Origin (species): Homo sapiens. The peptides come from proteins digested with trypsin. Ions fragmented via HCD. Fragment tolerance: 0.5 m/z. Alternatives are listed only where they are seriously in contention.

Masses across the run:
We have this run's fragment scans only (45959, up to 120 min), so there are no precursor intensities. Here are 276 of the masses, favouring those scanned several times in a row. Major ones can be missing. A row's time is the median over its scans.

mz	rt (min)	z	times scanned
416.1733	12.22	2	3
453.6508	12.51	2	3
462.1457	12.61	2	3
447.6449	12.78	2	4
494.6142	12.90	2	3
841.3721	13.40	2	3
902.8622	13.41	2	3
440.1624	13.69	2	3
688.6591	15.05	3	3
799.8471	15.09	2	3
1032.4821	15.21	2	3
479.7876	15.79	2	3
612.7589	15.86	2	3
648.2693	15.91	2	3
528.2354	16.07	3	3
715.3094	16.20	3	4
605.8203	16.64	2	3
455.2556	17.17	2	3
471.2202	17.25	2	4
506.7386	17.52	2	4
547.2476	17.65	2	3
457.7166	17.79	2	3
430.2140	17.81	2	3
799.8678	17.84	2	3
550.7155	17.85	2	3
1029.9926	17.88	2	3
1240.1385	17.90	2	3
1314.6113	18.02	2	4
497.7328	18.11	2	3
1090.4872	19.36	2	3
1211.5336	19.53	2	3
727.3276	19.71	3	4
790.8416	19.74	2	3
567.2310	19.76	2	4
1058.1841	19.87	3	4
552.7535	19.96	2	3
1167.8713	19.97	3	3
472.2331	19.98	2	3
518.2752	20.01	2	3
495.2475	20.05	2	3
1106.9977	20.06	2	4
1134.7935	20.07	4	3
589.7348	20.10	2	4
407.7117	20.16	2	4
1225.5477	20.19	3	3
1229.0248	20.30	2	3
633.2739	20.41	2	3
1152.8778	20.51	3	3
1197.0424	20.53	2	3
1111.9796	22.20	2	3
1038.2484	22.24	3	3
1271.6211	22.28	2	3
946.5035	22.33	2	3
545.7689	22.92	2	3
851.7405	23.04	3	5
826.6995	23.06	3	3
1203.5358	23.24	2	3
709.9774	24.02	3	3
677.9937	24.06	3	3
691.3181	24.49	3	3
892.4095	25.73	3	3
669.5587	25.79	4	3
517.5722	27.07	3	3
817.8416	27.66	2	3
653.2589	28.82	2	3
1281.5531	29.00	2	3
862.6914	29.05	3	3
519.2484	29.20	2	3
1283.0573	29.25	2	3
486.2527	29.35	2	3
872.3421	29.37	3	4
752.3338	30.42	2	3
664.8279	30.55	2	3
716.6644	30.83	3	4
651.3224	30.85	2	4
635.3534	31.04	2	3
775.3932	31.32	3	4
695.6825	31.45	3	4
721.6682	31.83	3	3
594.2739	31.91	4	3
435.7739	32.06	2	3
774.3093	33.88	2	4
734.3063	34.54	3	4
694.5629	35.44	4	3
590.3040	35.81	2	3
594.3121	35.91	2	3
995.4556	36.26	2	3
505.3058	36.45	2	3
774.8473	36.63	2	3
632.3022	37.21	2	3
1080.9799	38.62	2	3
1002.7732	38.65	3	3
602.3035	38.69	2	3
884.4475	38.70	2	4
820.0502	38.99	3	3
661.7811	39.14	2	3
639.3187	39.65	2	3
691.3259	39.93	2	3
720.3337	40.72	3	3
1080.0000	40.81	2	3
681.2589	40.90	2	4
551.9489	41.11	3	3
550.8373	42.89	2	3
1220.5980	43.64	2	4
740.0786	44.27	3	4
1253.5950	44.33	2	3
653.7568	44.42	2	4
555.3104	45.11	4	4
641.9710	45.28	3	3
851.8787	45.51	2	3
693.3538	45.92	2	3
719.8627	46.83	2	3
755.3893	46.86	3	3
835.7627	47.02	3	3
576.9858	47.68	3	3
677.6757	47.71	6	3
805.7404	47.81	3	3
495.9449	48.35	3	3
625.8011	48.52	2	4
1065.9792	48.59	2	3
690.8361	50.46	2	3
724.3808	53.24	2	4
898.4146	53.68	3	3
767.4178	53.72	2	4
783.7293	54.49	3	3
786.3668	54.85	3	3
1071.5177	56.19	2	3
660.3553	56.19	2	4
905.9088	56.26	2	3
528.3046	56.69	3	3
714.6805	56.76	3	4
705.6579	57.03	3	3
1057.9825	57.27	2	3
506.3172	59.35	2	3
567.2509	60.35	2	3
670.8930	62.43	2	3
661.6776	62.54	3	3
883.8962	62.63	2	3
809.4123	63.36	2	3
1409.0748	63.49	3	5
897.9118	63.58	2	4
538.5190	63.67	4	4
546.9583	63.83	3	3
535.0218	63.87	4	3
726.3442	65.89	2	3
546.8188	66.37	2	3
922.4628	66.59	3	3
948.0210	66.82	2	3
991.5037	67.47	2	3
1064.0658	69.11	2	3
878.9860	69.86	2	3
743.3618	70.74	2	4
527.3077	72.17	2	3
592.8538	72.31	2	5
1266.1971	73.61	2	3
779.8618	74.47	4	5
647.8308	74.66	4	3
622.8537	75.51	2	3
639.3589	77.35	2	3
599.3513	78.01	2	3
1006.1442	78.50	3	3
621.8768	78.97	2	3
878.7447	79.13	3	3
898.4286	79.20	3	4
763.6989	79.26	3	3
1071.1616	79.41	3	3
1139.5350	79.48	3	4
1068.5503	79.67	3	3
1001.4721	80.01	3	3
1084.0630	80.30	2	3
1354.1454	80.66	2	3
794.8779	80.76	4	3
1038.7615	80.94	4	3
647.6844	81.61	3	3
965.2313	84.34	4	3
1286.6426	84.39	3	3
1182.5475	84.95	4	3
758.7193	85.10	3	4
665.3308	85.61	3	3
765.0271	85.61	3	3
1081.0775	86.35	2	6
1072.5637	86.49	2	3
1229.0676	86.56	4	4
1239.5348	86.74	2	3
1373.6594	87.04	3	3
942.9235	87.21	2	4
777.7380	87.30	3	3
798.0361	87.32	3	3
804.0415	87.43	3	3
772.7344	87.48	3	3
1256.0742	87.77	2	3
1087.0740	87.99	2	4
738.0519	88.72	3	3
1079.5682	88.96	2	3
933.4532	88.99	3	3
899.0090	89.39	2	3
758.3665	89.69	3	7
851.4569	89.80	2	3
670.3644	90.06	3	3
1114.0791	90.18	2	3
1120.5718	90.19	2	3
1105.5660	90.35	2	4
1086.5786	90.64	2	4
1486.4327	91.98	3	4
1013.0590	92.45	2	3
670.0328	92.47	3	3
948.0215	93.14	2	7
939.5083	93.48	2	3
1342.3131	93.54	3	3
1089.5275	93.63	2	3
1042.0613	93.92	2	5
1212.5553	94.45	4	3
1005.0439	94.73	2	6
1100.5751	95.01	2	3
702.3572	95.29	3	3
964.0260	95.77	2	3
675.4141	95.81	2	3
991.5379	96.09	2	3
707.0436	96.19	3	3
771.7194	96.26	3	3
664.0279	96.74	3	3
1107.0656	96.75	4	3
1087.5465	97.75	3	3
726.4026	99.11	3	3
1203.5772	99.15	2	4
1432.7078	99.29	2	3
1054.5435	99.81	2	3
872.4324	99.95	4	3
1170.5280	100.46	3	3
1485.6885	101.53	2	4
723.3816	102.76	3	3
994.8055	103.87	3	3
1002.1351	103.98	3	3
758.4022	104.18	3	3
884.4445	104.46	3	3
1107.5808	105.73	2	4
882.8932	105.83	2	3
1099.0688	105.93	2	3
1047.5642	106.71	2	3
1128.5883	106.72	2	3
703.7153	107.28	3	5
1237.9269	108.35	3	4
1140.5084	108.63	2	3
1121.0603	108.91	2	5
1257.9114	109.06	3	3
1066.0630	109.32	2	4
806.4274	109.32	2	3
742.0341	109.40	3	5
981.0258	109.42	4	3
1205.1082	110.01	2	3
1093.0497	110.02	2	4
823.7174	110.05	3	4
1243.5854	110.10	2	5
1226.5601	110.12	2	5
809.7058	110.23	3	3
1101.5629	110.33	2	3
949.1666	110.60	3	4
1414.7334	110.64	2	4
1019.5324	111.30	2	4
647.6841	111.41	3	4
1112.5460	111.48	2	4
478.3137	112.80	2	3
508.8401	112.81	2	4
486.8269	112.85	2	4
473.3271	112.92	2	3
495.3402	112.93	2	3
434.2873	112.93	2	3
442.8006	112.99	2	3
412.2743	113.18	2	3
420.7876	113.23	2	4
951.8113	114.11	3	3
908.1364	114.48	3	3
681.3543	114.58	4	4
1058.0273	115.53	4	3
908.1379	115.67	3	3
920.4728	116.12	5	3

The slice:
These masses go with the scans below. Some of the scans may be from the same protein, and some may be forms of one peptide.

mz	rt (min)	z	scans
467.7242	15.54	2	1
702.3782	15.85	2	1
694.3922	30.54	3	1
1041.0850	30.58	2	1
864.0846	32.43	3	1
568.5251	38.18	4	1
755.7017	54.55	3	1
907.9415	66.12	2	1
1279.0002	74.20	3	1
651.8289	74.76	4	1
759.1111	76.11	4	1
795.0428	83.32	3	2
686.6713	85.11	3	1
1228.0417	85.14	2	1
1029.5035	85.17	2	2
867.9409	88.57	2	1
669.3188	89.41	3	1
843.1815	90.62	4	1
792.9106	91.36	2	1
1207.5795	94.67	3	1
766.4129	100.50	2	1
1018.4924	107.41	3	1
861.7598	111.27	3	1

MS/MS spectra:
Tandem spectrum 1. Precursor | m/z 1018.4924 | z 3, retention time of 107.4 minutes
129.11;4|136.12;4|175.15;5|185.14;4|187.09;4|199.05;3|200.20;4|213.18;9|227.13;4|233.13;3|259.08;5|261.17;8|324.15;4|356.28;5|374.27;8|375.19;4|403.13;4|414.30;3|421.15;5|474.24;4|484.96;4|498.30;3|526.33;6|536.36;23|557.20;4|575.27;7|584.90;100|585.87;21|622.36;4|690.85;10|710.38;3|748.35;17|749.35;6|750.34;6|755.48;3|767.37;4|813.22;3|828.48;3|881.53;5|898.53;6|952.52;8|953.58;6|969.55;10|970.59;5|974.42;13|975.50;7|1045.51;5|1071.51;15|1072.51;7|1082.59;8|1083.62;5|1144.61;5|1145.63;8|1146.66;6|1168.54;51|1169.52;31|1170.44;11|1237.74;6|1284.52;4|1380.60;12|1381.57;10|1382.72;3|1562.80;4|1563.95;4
Ranking:
1. NLQGLLQM(ox)AITAGSEEPDPPPEPMSEER isolated at M+1 (fair, 75%)
2. NLQGLLQMAITAGSEEP(ox)DPPPEPMSEER isolated at M+1 (speculative, 15%)
3. another sequence or form (speculative, 10%)
Same sequence; the site is what is uncertain.
Explained peaks for the first candidate:
y1 175.15
a2 200.20
b3 356.28
a5 498.30
b5 526.33
y9++ 536.36
y10++ 584.90
b6-NH3 622.36
y12++ 690.85
y6 748.35
y13++ 755.48
b7 767.37
y8 974.42
y8 iso1 975.50
y9 1071.51
y9 iso1 1072.51
y10 1168.54
y10 iso1 1169.52
y12 1380.60
y12 iso1 1381.57

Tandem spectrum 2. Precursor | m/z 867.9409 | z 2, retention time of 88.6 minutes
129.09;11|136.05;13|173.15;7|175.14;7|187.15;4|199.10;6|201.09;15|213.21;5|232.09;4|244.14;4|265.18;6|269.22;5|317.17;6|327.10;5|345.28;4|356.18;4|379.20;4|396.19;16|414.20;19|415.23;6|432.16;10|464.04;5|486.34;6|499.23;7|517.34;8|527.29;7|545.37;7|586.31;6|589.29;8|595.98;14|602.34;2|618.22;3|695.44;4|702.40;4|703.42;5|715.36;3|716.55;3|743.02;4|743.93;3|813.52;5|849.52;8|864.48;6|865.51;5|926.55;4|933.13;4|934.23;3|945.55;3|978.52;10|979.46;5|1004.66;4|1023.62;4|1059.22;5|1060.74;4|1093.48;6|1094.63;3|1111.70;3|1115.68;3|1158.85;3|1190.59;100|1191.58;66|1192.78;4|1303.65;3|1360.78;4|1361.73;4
Ranking:
1. SLSSGIPDEFICPITR (good, 90%)
Explained peaks:
a2 173.15
y1 175.14
b2 201.09
b5-H2O 414.20
b5 432.16
y4 486.34
a6 517.34
b6-H2O 527.29
b6 545.37
y5 589.29
y10++ 595.98
y6 702.40
y7 849.52
y8 978.52
y8 iso1 979.46
y9 1093.48
y9 iso1 1094.63
y10 1190.59
y10 iso1 1191.58
y11 1303.65
y12 1360.78
y12 iso1 1361.73

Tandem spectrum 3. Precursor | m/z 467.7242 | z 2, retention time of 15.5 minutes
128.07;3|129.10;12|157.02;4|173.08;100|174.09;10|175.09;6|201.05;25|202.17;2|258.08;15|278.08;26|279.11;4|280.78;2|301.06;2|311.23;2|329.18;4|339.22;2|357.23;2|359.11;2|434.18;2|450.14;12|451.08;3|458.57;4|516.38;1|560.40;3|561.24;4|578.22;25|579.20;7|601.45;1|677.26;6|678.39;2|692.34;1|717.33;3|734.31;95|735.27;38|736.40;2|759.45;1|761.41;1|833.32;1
Ranking:
1. TVGVQGDCR (good, 90%)
Explained peaks:
y1-H2O 157.02
a2 173.08
y1 175.09
b2 201.05
b3 258.08
y2 278.08
y5-H2O++ 280.78
a4 329.18
b4-H2O 339.22
b4 357.23
y4 450.14
y4 iso1 451.08
y5-NH3 561.24
y5 578.22
y5 iso1 579.20
y6 677.26
y6 iso1 678.39
y7-NH3 717.33
y7 734.31
y7 iso1 735.27

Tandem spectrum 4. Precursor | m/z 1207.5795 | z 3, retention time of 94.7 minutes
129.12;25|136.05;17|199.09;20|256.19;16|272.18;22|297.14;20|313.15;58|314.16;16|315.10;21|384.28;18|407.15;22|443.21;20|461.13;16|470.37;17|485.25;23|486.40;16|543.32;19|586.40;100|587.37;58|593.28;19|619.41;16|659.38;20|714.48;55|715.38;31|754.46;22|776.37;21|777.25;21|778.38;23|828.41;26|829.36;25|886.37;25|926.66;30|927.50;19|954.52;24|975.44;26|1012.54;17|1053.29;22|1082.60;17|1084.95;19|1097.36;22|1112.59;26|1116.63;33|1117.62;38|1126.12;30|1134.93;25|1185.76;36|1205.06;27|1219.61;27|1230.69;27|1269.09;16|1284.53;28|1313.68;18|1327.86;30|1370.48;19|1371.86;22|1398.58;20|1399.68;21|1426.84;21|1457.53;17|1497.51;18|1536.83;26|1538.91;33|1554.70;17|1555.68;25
Ranking:
1. YNEWLQDGSQLSSNPLMTPDILGSSGAAVHTCVK isolated at M+2 (fair, 80%)
2. another sequence or form (speculative, 20%)
Explained peaks:
y1-H2O 129.12
Imm-Y 136.05
b3 407.15
y9++ 443.21
b4 593.28
y8 828.41
y10-H2O 954.52
y12 1116.63
y29++ 1457.53
y16-H2O 1536.83
y16 1554.70

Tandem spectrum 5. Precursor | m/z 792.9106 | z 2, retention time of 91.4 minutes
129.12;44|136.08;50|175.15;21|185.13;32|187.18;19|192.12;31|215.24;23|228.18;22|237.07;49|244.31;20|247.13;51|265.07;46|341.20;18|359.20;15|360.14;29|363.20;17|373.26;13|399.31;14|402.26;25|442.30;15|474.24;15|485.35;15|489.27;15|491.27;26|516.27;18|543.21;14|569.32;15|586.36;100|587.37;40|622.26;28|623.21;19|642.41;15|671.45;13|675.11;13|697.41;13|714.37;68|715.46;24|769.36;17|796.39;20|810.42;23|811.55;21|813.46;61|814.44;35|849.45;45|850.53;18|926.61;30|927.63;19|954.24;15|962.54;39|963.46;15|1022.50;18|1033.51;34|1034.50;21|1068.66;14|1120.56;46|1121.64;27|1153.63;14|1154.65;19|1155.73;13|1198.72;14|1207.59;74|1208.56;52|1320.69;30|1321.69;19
Ranking:
1. YTISSALNLMQICK (good, 90%)
Explained peaks:
y1-H2O 129.12
a2 237.07
b2-H2O 247.13
b2 265.07
b3-H2O 360.14
y3 363.20
y4-NH3 474.24
y4 491.27
y5 622.26
y7 849.45
y7 iso1 850.53
y8 962.54
y9 1033.51
y9 iso1 1034.50
y10 1120.56
y10 iso1 1121.64
y11 1207.59
y11 iso1 1208.56
y12 1320.69
y12 iso1 1321.69

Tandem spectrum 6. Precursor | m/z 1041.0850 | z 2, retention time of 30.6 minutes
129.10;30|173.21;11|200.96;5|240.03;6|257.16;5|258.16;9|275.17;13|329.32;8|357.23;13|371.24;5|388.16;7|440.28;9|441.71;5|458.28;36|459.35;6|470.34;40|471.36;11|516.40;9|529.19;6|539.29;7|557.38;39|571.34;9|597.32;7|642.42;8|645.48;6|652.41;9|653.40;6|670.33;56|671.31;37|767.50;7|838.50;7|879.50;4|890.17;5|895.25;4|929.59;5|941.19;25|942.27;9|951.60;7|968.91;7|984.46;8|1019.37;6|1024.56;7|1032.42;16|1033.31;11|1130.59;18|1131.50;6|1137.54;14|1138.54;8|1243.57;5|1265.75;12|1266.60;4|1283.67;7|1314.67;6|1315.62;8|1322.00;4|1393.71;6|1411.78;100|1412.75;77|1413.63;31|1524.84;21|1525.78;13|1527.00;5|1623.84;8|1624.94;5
Ranking:
1. TVKEVLPALENNKEQIQK (firm, 99%)
Explained peaks:
y1-H2O 129.10
a2 173.21
y2-H2O 257.16
y2-NH3 258.16
y2 275.17
b3 329.32
y3-NH3 371.24
y3 388.16
b4-H2O 440.28
b4 458.28
b4 iso1 459.35
y4 516.40
b5-H2O 539.29
b5 557.38
a6 642.42
y5 645.48
b6-H2O 652.41
b6 670.33
b7 767.50
b8 838.50
y16++ 941.19
b9 951.60
y8-NH3 984.46
p-H2O++ 1032.42
y9 1130.59
y9 iso1 1131.50
y10 1243.57
y11 1314.67
y12-H2O 1393.71
y12 1411.78
y12 iso1 1412.75
y13 1524.84
y13 iso1 1525.78
y14 1623.84
y14 iso1 1624.94

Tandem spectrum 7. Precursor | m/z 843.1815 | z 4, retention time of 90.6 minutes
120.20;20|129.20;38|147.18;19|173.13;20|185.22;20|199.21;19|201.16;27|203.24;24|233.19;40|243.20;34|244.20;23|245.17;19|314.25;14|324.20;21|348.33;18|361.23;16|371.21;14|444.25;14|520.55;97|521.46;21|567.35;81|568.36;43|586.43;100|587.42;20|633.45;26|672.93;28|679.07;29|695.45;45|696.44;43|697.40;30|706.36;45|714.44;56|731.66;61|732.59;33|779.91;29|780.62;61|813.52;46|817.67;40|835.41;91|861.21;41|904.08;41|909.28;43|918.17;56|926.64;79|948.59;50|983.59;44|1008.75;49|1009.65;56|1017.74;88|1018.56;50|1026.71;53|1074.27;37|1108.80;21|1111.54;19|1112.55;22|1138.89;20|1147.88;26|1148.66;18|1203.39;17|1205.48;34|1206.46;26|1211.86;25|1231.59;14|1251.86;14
Ranking:
1. QMAQPFHREDQLGLSLLSLEQLESEETLK (good, 90%)
Explained peaks:
Imm-F 120.20
y1-H2O 129.20
y1 147.18
b3-NH3 314.25
y3 361.23
y6 706.36
y7 835.41
b16++ 926.64
y8 948.59
b18++ 1026.71
b20++ 1147.88
y10 1205.48
y10 iso1 1206.46
b21++ 1211.86

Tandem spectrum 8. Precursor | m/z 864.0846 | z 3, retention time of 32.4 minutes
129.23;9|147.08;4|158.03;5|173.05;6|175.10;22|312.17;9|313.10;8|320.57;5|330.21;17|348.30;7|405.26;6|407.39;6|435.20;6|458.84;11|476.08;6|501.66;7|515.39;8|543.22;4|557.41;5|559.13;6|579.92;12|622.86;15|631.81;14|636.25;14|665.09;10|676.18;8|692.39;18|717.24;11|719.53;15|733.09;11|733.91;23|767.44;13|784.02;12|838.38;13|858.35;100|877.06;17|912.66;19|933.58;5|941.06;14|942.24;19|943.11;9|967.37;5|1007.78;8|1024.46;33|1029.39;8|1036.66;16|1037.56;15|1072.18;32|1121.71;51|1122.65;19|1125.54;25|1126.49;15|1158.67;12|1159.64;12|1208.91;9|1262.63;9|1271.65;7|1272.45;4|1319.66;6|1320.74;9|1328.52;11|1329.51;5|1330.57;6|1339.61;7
Ranking:
1. YRDAGLHCLELGHTGEAGPHAMVR (good, 90%)
Explained peaks:
y1-NH3 158.03
y1 175.10
y3 405.26
b7++ 407.39
b3 435.20
b8++ 458.84
b9++ 515.39
y16+++ 559.13
b10++ 579.92
y12-H2O++ 622.86
y12++ 631.81
b11++ 636.25
b12++ 665.09
b6 676.18
y6-H2O 692.39
y14++ 717.24
y21+++ 719.53
y7 767.44
b14++ 784.02
y8 838.38
p-H2O+++ 858.35
b16++ 877.06
b17++ 912.66
b18++ 941.06
y9 967.37
y10 1024.46
b9 1029.39
y11 1125.54
y11 iso1 1126.49
b23++ 1208.91
y12 1262.63
b11 1271.65
y13 1319.66
b12 1328.52
b12 iso1 1329.51

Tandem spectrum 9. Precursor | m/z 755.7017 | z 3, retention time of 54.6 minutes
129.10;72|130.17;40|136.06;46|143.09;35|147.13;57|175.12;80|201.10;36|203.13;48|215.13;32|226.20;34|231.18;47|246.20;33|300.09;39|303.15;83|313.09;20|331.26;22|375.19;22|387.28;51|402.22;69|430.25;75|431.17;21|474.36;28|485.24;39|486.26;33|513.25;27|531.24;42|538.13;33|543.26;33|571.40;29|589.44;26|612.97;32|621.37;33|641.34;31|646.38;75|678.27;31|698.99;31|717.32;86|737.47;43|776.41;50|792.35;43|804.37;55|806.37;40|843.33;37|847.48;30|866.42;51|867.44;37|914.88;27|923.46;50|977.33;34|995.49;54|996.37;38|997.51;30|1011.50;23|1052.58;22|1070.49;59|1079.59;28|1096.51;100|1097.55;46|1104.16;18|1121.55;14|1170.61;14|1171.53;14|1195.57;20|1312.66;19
Ranking:
1. TTQVKDYSFVTEENTFEVK (firm, 99%)
Explained peaks:
y1-H2O 129.10
Imm-Y 136.06
y1 147.13
a2 175.12
b2 203.13
y2 246.20
a3 303.15
b3-H2O 313.09
b3 331.26
y3 375.19
b4 430.25
b4 iso1 431.17
y10-H2O++ 589.44
y15+++ 612.97
y6 737.47
y7 866.42
b8 923.46
y8 995.49
y8 iso1 996.37
b9-H2O 1052.58
b9 1070.49
y9-NH3 1079.59
y9 1096.51
y9 iso1 1097.55
y10 1195.57

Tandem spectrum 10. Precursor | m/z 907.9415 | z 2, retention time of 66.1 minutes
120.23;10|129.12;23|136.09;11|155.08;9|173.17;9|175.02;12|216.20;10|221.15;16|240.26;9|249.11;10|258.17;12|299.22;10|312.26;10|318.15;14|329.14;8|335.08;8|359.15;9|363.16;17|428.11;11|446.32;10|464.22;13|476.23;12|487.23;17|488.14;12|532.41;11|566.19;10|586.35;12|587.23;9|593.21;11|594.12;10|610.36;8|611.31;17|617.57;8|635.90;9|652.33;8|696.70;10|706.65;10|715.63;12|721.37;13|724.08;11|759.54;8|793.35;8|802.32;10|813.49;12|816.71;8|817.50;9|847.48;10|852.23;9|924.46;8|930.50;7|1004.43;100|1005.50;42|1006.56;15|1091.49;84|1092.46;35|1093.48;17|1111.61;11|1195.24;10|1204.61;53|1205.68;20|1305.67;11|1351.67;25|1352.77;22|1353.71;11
Ranking:
1. FTSGAFLSPSVSVQECR (good, 90%)
Explained peaks:
y1 175.02
a2 221.15
b2 249.11
b3-H2O 318.15
b5 464.22
b6-H2O 593.21
b6 611.31
y6 721.37
b8-H2O 793.35
y9 1004.43
y9 iso1 1005.50
y10 1091.49
y10 iso1 1092.46
y11 1204.61
y11 iso1 1205.68
y12 1351.67
y12 iso1 1352.77

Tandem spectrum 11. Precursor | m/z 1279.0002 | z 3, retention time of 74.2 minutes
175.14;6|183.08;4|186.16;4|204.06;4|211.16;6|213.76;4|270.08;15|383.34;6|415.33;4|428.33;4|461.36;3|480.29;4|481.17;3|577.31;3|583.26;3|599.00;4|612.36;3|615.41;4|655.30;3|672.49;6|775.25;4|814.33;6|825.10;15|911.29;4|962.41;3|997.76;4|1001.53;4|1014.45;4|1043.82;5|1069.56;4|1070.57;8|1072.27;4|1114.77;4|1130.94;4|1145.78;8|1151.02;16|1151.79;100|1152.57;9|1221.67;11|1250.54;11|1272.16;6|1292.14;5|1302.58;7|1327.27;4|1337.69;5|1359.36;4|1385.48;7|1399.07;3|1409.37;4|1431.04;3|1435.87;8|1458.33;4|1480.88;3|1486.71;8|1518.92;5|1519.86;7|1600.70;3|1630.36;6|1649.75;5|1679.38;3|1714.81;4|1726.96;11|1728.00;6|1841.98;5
Ranking:
1. TAPLPPASQTTPLQMALNGKPAPPPQSQSPEVEQLGR isolated at M+1 (tentative, 40%)
2. TAPLPPASQTTPLQMALN(deam)GKPAPPPQSQSPEVEQLGR (speculative, 25%)
3. TAPLPPASQTTPLQMALNGKPAPPPQ(deam)SQSPEVEQLGR (speculative, 5%)
4. TAPLPPASQTTPLQMALNGKPAPPPQSQ(deam)SPEVEQLGR (speculative, 5%)
5. another sequence or form (speculative, 25%)
Explained peaks for the first candidate:
y1 175.14
b3 270.08
b4 383.34
b5 480.29
b6 577.31
y11++ 615.41
y15++ 825.10
y19++ 1001.53
y9 1014.45
y22++ 1151.02
y35+++ 1221.67
y26++ 1385.48
y27++ 1435.87

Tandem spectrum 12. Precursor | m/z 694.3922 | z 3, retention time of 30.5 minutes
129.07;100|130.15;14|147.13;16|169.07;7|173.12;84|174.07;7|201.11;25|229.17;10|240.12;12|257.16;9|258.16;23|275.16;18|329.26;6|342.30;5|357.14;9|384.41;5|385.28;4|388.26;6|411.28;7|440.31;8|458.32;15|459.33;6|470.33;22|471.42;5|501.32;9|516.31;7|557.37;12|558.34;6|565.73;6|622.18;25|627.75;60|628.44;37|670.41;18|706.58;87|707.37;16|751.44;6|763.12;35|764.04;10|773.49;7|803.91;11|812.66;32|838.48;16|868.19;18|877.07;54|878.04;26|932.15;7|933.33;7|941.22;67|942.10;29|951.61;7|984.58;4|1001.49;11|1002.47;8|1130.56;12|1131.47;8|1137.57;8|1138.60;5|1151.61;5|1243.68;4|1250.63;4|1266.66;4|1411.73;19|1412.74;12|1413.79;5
Same neutral mass as scan 6, in a different charge state and at about the same time. Shared peaks include scan 6's b9, y2, y3, y4, y9, y10, y12 and y16++.
Ranking:
1. TVKEVLPALENNKEQIQK (firm, 99%)
Explained peaks:
y1-H2O 129.07
y1 147.13
a2 173.12
b2 201.11
y2-H2O 257.16
y2-NH3 258.16
y2 275.16
b3 329.26
b7++ 384.41
y3 388.26
b4-H2O 440.31
b4 458.32
y8++ 501.32
y4 516.31
b5 557.37
b5 iso1 558.34
y9++ 565.73
y16+++ 627.75
b6 670.41
y12++ 706.58
y13++ 763.12
y6 773.49
y14-NH3++ or y14-H2O++ 803.91
y14++ 812.66
b8 838.48
y15-H2O++ 868.19
y15++ 877.07
y16-H2O++ 932.15
y16++ 941.22
b9 951.61
y8-NH3 984.58
y8 1001.49
y8 iso1 1002.47
y9 1130.56
y9 iso1 1131.47
y10 1243.68
y12 1411.73
y12 iso1 1412.74

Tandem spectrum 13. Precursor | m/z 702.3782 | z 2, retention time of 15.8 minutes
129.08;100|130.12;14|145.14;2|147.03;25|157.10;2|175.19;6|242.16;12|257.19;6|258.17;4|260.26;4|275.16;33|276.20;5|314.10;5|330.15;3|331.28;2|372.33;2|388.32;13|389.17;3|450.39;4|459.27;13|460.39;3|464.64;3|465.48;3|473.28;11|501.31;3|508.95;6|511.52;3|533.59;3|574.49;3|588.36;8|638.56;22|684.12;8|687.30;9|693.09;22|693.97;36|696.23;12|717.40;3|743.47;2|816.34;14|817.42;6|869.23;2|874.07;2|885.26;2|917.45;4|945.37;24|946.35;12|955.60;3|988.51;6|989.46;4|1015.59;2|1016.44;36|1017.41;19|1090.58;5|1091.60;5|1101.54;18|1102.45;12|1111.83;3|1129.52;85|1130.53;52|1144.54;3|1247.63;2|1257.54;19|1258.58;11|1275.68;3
Ranking:
1. RESQSVEEALKK (firm, 99%)
Explained peaks:
a1 129.08
y1 147.03
y2-H2O 257.19
y2 275.16
y3 388.32
y3 iso1 389.17
y4 459.27
y4 iso1 460.39
a4 or b8++ 473.28
b4 501.31
y5 588.36
b6 687.30
p-H2O++ 693.09
y6 717.40
b7 816.34
b7 iso1 817.42
a8 917.45
b8 945.37
b8 iso1 946.35
a9 988.51
b9 1016.44
b9 iso1 1017.41
y10-NH3 or a10 1101.54
b10 1129.52
b10 iso1 1130.53
y11 1247.63
b11 1257.54
b11 iso1 1258.58

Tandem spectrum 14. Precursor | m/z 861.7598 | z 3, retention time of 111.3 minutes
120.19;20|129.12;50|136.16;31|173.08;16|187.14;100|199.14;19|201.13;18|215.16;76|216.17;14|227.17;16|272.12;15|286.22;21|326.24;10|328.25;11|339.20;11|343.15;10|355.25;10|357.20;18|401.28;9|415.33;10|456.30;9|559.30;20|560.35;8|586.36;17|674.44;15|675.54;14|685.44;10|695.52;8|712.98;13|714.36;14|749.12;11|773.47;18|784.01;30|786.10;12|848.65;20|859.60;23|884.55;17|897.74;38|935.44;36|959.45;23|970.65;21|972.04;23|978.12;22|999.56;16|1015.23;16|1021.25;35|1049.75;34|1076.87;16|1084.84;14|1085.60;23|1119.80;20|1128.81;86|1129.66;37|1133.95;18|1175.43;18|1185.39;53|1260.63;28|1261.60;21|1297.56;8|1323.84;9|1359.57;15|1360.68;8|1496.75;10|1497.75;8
Ranking:
1. TLLSATNDASLHVWDWVDLCAPR (good, 90%)
Explained peaks:
a2 187.14
b2 215.16
y2 272.12
y3-NH3 326.24
b3 328.25
y3 343.15
b4 415.33
y5 559.30
y5 iso1 560.35
y6 674.44
y12++ 749.12
y7 773.47
y15++ 884.55
y8 959.45
y18++ 1049.75
y19++ 1084.84
y20++ 1128.81
y21++ 1185.39
y10 1260.63
y10 iso1 1261.60
b13 1323.84
y11 1359.57
y11 iso1 1360.68
y12 1496.75
y12 iso1 1497.75

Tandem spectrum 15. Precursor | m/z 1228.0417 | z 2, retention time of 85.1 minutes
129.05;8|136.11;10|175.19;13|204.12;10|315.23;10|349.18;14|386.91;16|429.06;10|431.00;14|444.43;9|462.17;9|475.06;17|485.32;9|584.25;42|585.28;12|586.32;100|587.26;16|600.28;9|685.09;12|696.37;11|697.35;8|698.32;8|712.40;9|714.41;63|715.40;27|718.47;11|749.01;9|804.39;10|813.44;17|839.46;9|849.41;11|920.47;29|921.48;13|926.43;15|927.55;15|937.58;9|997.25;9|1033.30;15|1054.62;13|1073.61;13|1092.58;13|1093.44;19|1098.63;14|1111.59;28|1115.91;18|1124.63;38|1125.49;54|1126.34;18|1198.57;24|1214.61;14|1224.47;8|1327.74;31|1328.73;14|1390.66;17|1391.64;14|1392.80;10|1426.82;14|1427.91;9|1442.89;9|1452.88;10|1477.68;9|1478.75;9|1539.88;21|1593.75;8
Ranking:
1. GVQGGDSMMDSPEMIAMQQLSSR (good, 90%)
Explained peaks:
a2 129.05
y1 175.19
y3 349.18
y4 462.17
b7-NH3 584.25
b7-NH3 iso1 585.28
b8-H2O 714.41
y6 718.47
y7 849.41
y8 920.47
y8 iso1 921.48
y9 1033.30
y12 1390.66
y12 iso1 1391.64
y13 1477.68
y13 iso1 1478.75

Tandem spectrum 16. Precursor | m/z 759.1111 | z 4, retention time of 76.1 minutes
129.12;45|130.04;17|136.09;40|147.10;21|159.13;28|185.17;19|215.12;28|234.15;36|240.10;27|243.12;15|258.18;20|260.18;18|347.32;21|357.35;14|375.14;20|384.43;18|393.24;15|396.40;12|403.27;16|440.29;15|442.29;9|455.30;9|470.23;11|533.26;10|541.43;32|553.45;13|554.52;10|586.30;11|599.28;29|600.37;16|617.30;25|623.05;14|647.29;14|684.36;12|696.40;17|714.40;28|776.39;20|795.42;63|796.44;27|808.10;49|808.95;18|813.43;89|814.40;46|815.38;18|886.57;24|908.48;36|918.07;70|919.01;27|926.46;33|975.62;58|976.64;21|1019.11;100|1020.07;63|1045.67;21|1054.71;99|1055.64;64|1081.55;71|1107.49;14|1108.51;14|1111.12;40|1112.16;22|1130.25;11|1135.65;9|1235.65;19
Ranking:
1. ELMKDPVIASDGYSYEKEAMENWISK (firm, 99%)
Explained peaks:
y1-H2O 129.12
Imm-Y 136.09
y1 147.10
Imm-W 159.13
a2 215.12
y2 234.15
b2 243.12
y3 347.32
y4 533.26
b5-H2O 599.28
b5 617.30
y5 647.29
b6-H2O 696.40
b6 714.40
y6 776.39
b7-H2O 795.42
b7-H2O iso1 796.44
y13++ 808.10
b7 813.43
b7 iso1 814.40
b8-H2O 908.48
y15++ 918.07
b8 926.46
y16++ 975.62
y17++ 1019.11
y18-H2O++ 1045.67
y18++ 1054.71
y9 1107.49
y19++ 1111.12
y10 1235.65

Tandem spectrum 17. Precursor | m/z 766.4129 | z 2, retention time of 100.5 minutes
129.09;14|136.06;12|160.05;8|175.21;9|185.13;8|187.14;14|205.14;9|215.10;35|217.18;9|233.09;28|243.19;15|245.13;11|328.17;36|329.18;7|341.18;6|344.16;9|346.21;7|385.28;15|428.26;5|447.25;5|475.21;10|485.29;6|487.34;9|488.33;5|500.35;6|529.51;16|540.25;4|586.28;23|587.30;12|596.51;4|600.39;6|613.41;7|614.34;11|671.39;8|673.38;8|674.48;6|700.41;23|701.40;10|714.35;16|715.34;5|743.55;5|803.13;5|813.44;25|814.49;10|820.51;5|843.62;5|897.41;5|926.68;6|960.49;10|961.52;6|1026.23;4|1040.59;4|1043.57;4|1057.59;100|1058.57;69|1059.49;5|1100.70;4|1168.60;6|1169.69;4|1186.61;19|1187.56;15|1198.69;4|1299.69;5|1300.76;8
Ranking:
1. MTIEPFISLDLPR (firm, 99%)
Explained peaks:
y1 175.21
a2 205.14
b2-H2O 215.10
b2 233.09
b3-H2O 328.17
b3 346.21
y3 385.28
a4 447.25
b4 475.21
y4 500.35
y9++ 529.51
y5 613.41
y6 700.41
y6 iso1 701.40
y7 813.44
y7 iso1 814.49
y8 960.49
y8 iso1 961.52
y9-NH3 1040.59
y9 1057.59
y9 iso1 1058.57
y10-H2O 1168.60
y10 1186.61
y10 iso1 1187.56
y11 1299.69

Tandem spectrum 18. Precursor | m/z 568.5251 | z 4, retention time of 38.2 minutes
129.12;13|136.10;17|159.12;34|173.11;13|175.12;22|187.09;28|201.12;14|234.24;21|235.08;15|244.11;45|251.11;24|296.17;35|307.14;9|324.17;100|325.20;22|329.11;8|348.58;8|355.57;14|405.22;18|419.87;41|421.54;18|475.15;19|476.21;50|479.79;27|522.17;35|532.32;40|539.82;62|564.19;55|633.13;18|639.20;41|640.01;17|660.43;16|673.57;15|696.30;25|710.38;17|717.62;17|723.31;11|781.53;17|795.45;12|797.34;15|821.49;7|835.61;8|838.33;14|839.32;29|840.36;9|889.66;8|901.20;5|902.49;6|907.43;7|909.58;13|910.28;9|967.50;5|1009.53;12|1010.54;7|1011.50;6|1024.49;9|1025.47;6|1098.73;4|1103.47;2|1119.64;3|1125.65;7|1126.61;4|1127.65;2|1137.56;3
Against scan 8, this peptide measures about 319.16 Da lighter. The peaks in common include that scan's y1, y3, y9, y10 and y11. Shifted by that mass, divided by the ion's charge: scan 8's b12 to 1009.53 (b10 here), b16++ to 717.62 (b14++ here).
Ranking:
1. DAGLHCLELGHTGEAGPHAMVR (good, 90%)
Explained peaks:
a2 159.12
y1 175.12
b2 187.09
b3 244.11
y5++ 307.14
y3 405.22
y8++ 419.87
y4 476.21
p-H2O++++ 564.19
y18+++ 639.20
y13++ 660.43
y6 710.38
b14++ 717.62
y15++ or b16++ 781.53
y8 or y16++ 838.33
b8 839.32
b8 iso1 840.36
y9 967.50
b10 1009.53
b10 iso1 1010.54
y10 1024.49
y10 iso1 1025.47
y11 1125.65
y11 iso1 1126.61

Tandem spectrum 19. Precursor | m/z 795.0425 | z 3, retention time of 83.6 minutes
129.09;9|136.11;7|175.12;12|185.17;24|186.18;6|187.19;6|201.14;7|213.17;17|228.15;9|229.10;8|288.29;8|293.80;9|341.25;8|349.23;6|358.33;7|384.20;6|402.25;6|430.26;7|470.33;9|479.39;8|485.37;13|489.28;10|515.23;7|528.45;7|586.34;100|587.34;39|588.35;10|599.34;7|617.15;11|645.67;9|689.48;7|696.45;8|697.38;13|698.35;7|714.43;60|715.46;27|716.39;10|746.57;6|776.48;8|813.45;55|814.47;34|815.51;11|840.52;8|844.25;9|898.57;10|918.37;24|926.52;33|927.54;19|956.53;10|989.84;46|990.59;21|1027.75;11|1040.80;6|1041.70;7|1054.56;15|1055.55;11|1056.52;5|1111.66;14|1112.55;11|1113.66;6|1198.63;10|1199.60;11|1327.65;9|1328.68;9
Ranking:
1. CPENLGEQQLESLEPEDPSLR (good, 90%)
Explained peaks:
y1 175.12
b2 201.14
y2 288.29
y9++ 528.45
y5 587.34
y5 iso1 588.35
y6 716.39
y7 813.45
y7 iso1 814.47
b17++ 956.53
y18++ 1027.75
y9 1055.55
y9 iso1 1056.52
b12 1328.68

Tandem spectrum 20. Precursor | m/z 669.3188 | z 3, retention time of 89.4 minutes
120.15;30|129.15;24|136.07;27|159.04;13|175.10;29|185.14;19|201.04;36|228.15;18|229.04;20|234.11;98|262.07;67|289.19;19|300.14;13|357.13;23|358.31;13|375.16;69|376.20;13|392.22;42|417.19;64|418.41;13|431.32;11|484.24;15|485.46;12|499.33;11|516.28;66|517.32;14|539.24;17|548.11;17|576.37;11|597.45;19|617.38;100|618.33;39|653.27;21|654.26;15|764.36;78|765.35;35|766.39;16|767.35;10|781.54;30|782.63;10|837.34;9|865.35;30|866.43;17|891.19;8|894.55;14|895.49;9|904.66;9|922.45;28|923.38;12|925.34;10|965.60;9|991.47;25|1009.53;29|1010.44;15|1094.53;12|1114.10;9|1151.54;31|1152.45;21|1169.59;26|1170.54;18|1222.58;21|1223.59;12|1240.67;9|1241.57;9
Ranking:
1. NFLYDIAGCSGTFTVQNR (good, 90%)
Explained peaks:
Imm-F 120.15
Imm-Y 136.07
y1 175.10
a2 234.11
b2 262.07
y2 289.19
b3-H2O 357.13
b3 375.16
b3 iso1 376.20
y3 417.19
b9++ or y4-NH3 499.33
y4 516.28
y4 iso1 517.32
y11-H2O++ 576.37
y5 617.38
y5 iso1 618.33
b5 653.27
y6 764.36
y6 iso1 765.35
b7 837.34
y7 865.35
b8 894.55
b8 iso1 895.49
y8 922.45
y8 iso1 923.38
y9-H2O 991.47
y9 1009.53
y9 iso1 1010.44
y11 1169.59
y11 iso1 1170.54
y12-H2O 1222.58
y12-H2O iso1 1223.59
y12 1240.67

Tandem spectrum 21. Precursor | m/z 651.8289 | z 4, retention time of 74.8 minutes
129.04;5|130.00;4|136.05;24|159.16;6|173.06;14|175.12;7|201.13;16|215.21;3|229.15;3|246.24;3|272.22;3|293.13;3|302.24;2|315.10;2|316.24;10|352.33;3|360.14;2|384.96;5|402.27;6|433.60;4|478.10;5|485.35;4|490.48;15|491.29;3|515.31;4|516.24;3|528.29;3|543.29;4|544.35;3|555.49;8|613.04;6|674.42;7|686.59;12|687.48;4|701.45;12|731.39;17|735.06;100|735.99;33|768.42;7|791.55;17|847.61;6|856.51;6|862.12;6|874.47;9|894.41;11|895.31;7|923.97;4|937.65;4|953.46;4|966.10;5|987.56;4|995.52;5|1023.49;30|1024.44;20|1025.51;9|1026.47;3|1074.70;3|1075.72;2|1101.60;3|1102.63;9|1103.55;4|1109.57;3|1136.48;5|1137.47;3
Ranking:
1. IRSWMGYELPFDRHDWIINR (firm, 99%)
Explained peaks:
Imm-Y 136.05
Imm-W 159.16
y1 175.12
y3 402.27
y11+++ 490.48
y4 515.31
b4 543.29
b5 674.42
y10++ 686.59
y5 701.45
b6 731.39
y11++ 735.06
y12++ 791.55
b7 894.41
b7 iso1 895.31
y14++ 937.65
y7 953.46
y15++ 966.10
a8 995.52
b8 1023.49
b8 iso1 1024.44
y8 1109.57
b9 1136.48
b9 iso1 1137.47

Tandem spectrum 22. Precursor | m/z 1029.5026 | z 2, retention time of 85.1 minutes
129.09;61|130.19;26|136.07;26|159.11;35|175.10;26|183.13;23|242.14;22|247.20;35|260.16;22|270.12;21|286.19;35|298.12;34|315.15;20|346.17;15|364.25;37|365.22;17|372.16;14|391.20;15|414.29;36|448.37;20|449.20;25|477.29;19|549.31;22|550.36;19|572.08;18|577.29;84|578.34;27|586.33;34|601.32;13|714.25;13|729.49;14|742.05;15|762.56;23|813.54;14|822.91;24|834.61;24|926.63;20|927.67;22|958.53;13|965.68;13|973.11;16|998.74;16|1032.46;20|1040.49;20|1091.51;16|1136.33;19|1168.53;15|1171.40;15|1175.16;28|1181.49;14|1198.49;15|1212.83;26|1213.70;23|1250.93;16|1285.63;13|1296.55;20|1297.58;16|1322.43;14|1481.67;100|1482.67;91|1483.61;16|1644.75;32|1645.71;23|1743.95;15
Ranking:
1. KWVYPSEQMFWNAMLK (firm, 99%)
Explained peaks:
y1-H2O 129.09
Imm-Y 136.07
Imm-W 159.11
y2-H2O 242.14
y2 260.16
b2-NH3 298.12
b2 315.15
y3 391.20
b3 414.29
a4 549.31
b4 577.29
b4 iso1 578.34
y13++ 822.91
b13++ 834.61
y15++ 965.68
y8 1040.49
y9 1168.53
b10 1296.55
y10 1297.58
y12 1481.67
y13 1644.75
y13 iso1 1645.71
y14 1743.95

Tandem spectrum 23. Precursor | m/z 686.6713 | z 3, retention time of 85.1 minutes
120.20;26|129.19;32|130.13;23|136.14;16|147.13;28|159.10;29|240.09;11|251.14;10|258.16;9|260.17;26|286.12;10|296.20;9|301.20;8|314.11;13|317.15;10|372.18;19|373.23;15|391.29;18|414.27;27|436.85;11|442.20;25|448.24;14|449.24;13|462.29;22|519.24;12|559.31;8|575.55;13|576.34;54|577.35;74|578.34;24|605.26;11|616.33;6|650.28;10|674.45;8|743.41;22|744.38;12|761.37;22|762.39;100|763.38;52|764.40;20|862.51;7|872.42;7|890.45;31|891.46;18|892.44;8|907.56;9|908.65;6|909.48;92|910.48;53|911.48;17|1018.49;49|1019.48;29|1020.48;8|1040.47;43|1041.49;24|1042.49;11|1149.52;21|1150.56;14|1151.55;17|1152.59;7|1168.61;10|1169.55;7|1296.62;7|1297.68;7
The same neutral mass as scan 22, at another charge and at about the same time. The peaks in common include that scan's b3, b4, b10, y2, y3, y8, y9 and y10.
Ranking:
1. KWVYPSEQMFWNAMLK (firm, 99%)
Explained peaks:
Imm-F 120.20
y1-H2O 129.19
Imm-Y 136.14
y1 147.13
Imm-W 159.10
y2 260.17
y3 391.29
b3 414.27
y4 462.29
b9++ 575.55
y5 576.34
b4 577.35
b4 iso1 578.34
b5 674.45
b6-H2O 743.41
b6-H2O iso1 744.38
b6 761.37
y6 762.39
y6 iso1 763.38
a7 862.51
b7 890.45
y7 909.48
y7 iso1 910.48
b8 1018.49
b8 iso1 1019.48
y8 1040.47
y8 iso1 1041.49
b9 1149.52
b9 iso1 1150.56
y9-NH3 1151.55
y9-NH3 iso1 1152.59
y9 1168.61
y9 iso1 1169.55
b10 1296.62
y10 1297.68

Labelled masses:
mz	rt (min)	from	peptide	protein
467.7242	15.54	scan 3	TVGVQGDCR	GMPS
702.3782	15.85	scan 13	RESQSVEEALKK	GMPS
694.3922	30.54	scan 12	TVKEVLPALENNKEQIQK	PFDN2
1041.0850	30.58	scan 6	TVKEVLPALENNKEQIQK	PFDN2
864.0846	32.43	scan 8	YRDAGLHCLELGHTGEAGPHAMVR	PFAS
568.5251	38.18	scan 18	DAGLHCLELGHTGEAGPHAMVR	PFAS
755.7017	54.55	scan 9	TTQVKDYSFVTEENTFEVK	PTPN13
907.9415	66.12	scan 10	FTSGAFLSPSVSVQECR	NUP98
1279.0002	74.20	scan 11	TAPLPPASQTTPLQMALNGKPAPPPQSQSPEVEQLGR isolated at M+1 (modification uncertain)	NUP98
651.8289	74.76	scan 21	IRSWMGYELPFDRHDWIINR	HCCS
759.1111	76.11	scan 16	ELMKDPVIASDGYSYEKEAMENWISK	WDSUB1
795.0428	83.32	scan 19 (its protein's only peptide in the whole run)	CPENLGEQQLESLEPEDPSLR	AFAP1L2 (rests on one peptide)
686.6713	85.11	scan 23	KWVYPSEQMFWNAMLK	HCCS
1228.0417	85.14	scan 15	GVQGGDSMMDSPEMIAMQQLSSR	CECR2
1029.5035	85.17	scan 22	KWVYPSEQMFWNAMLK	HCCS
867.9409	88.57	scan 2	SLSSGIPDEFICPITR	WDSUB1
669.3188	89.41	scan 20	NFLYDIAGCSGTFTVQNR	GMPS
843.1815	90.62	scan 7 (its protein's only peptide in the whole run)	QMAQPFHREDQLGLSLLSLEQLESEETLK	ERCC2 (rests on one peptide)
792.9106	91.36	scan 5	YTISSALNLMQICK	RPP30
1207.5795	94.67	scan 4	YNEWLQDGSQLSSNPLMTPDILGSSGAAVHTCVK isolated at M+2 (uncertain)	RPS6KA5, if the peptide is right
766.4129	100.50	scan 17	MTIEPFISLDLPR	PTPN13
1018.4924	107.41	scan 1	NLQGLLQM(ox)AITAGSEEPDPPPEPMSEER isolated at M+1 (site uncertain)	HSPBP1
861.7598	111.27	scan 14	TLLSATNDASLHVWDWVDLCAPR	WDR73

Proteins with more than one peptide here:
- Scans 2 and 16: 2 peptides of WD repeat, SAM and U-box domain-containing protein 1 (WDSUB1, Q8N9V3). These scans cover residues 399-440 of its 476 residues.
- Scans 3, 13 and 20: 3 peptides of GMP synthase [glutamine-hydrolyzing] (GMPS, P49915). These scans cover residues 205-222, 278-289 and 516-524 of its 693 residues.
- Scans 8 and 18: 2 peptides of Phosphoribosylformylglycinamidine synthase (PFAS, O15067). These scans cover residues 968-991 of its 1338 residues.
- Scans 9 and 17: 2 peptides of Tyrosine-protein phosphatase non-receptor type 13 (PTPN13, Q12923). These scans cover residues 546-558 and 1485-1503 of its 2485 residues.
- Scans 10 and 11: 2 peptides of Nuclear pore complex protein Nup98-Nup96 (NUP98, P52948). These scans cover residues 906-942 and 1053-1069 of its 1817 residues.
- Scans 21, 22 and 23: 2 peptides of Holocytochrome c-type synthase (HCCS, P53701). These scans cover residues 117-132 and 198-217 of its 268 residues.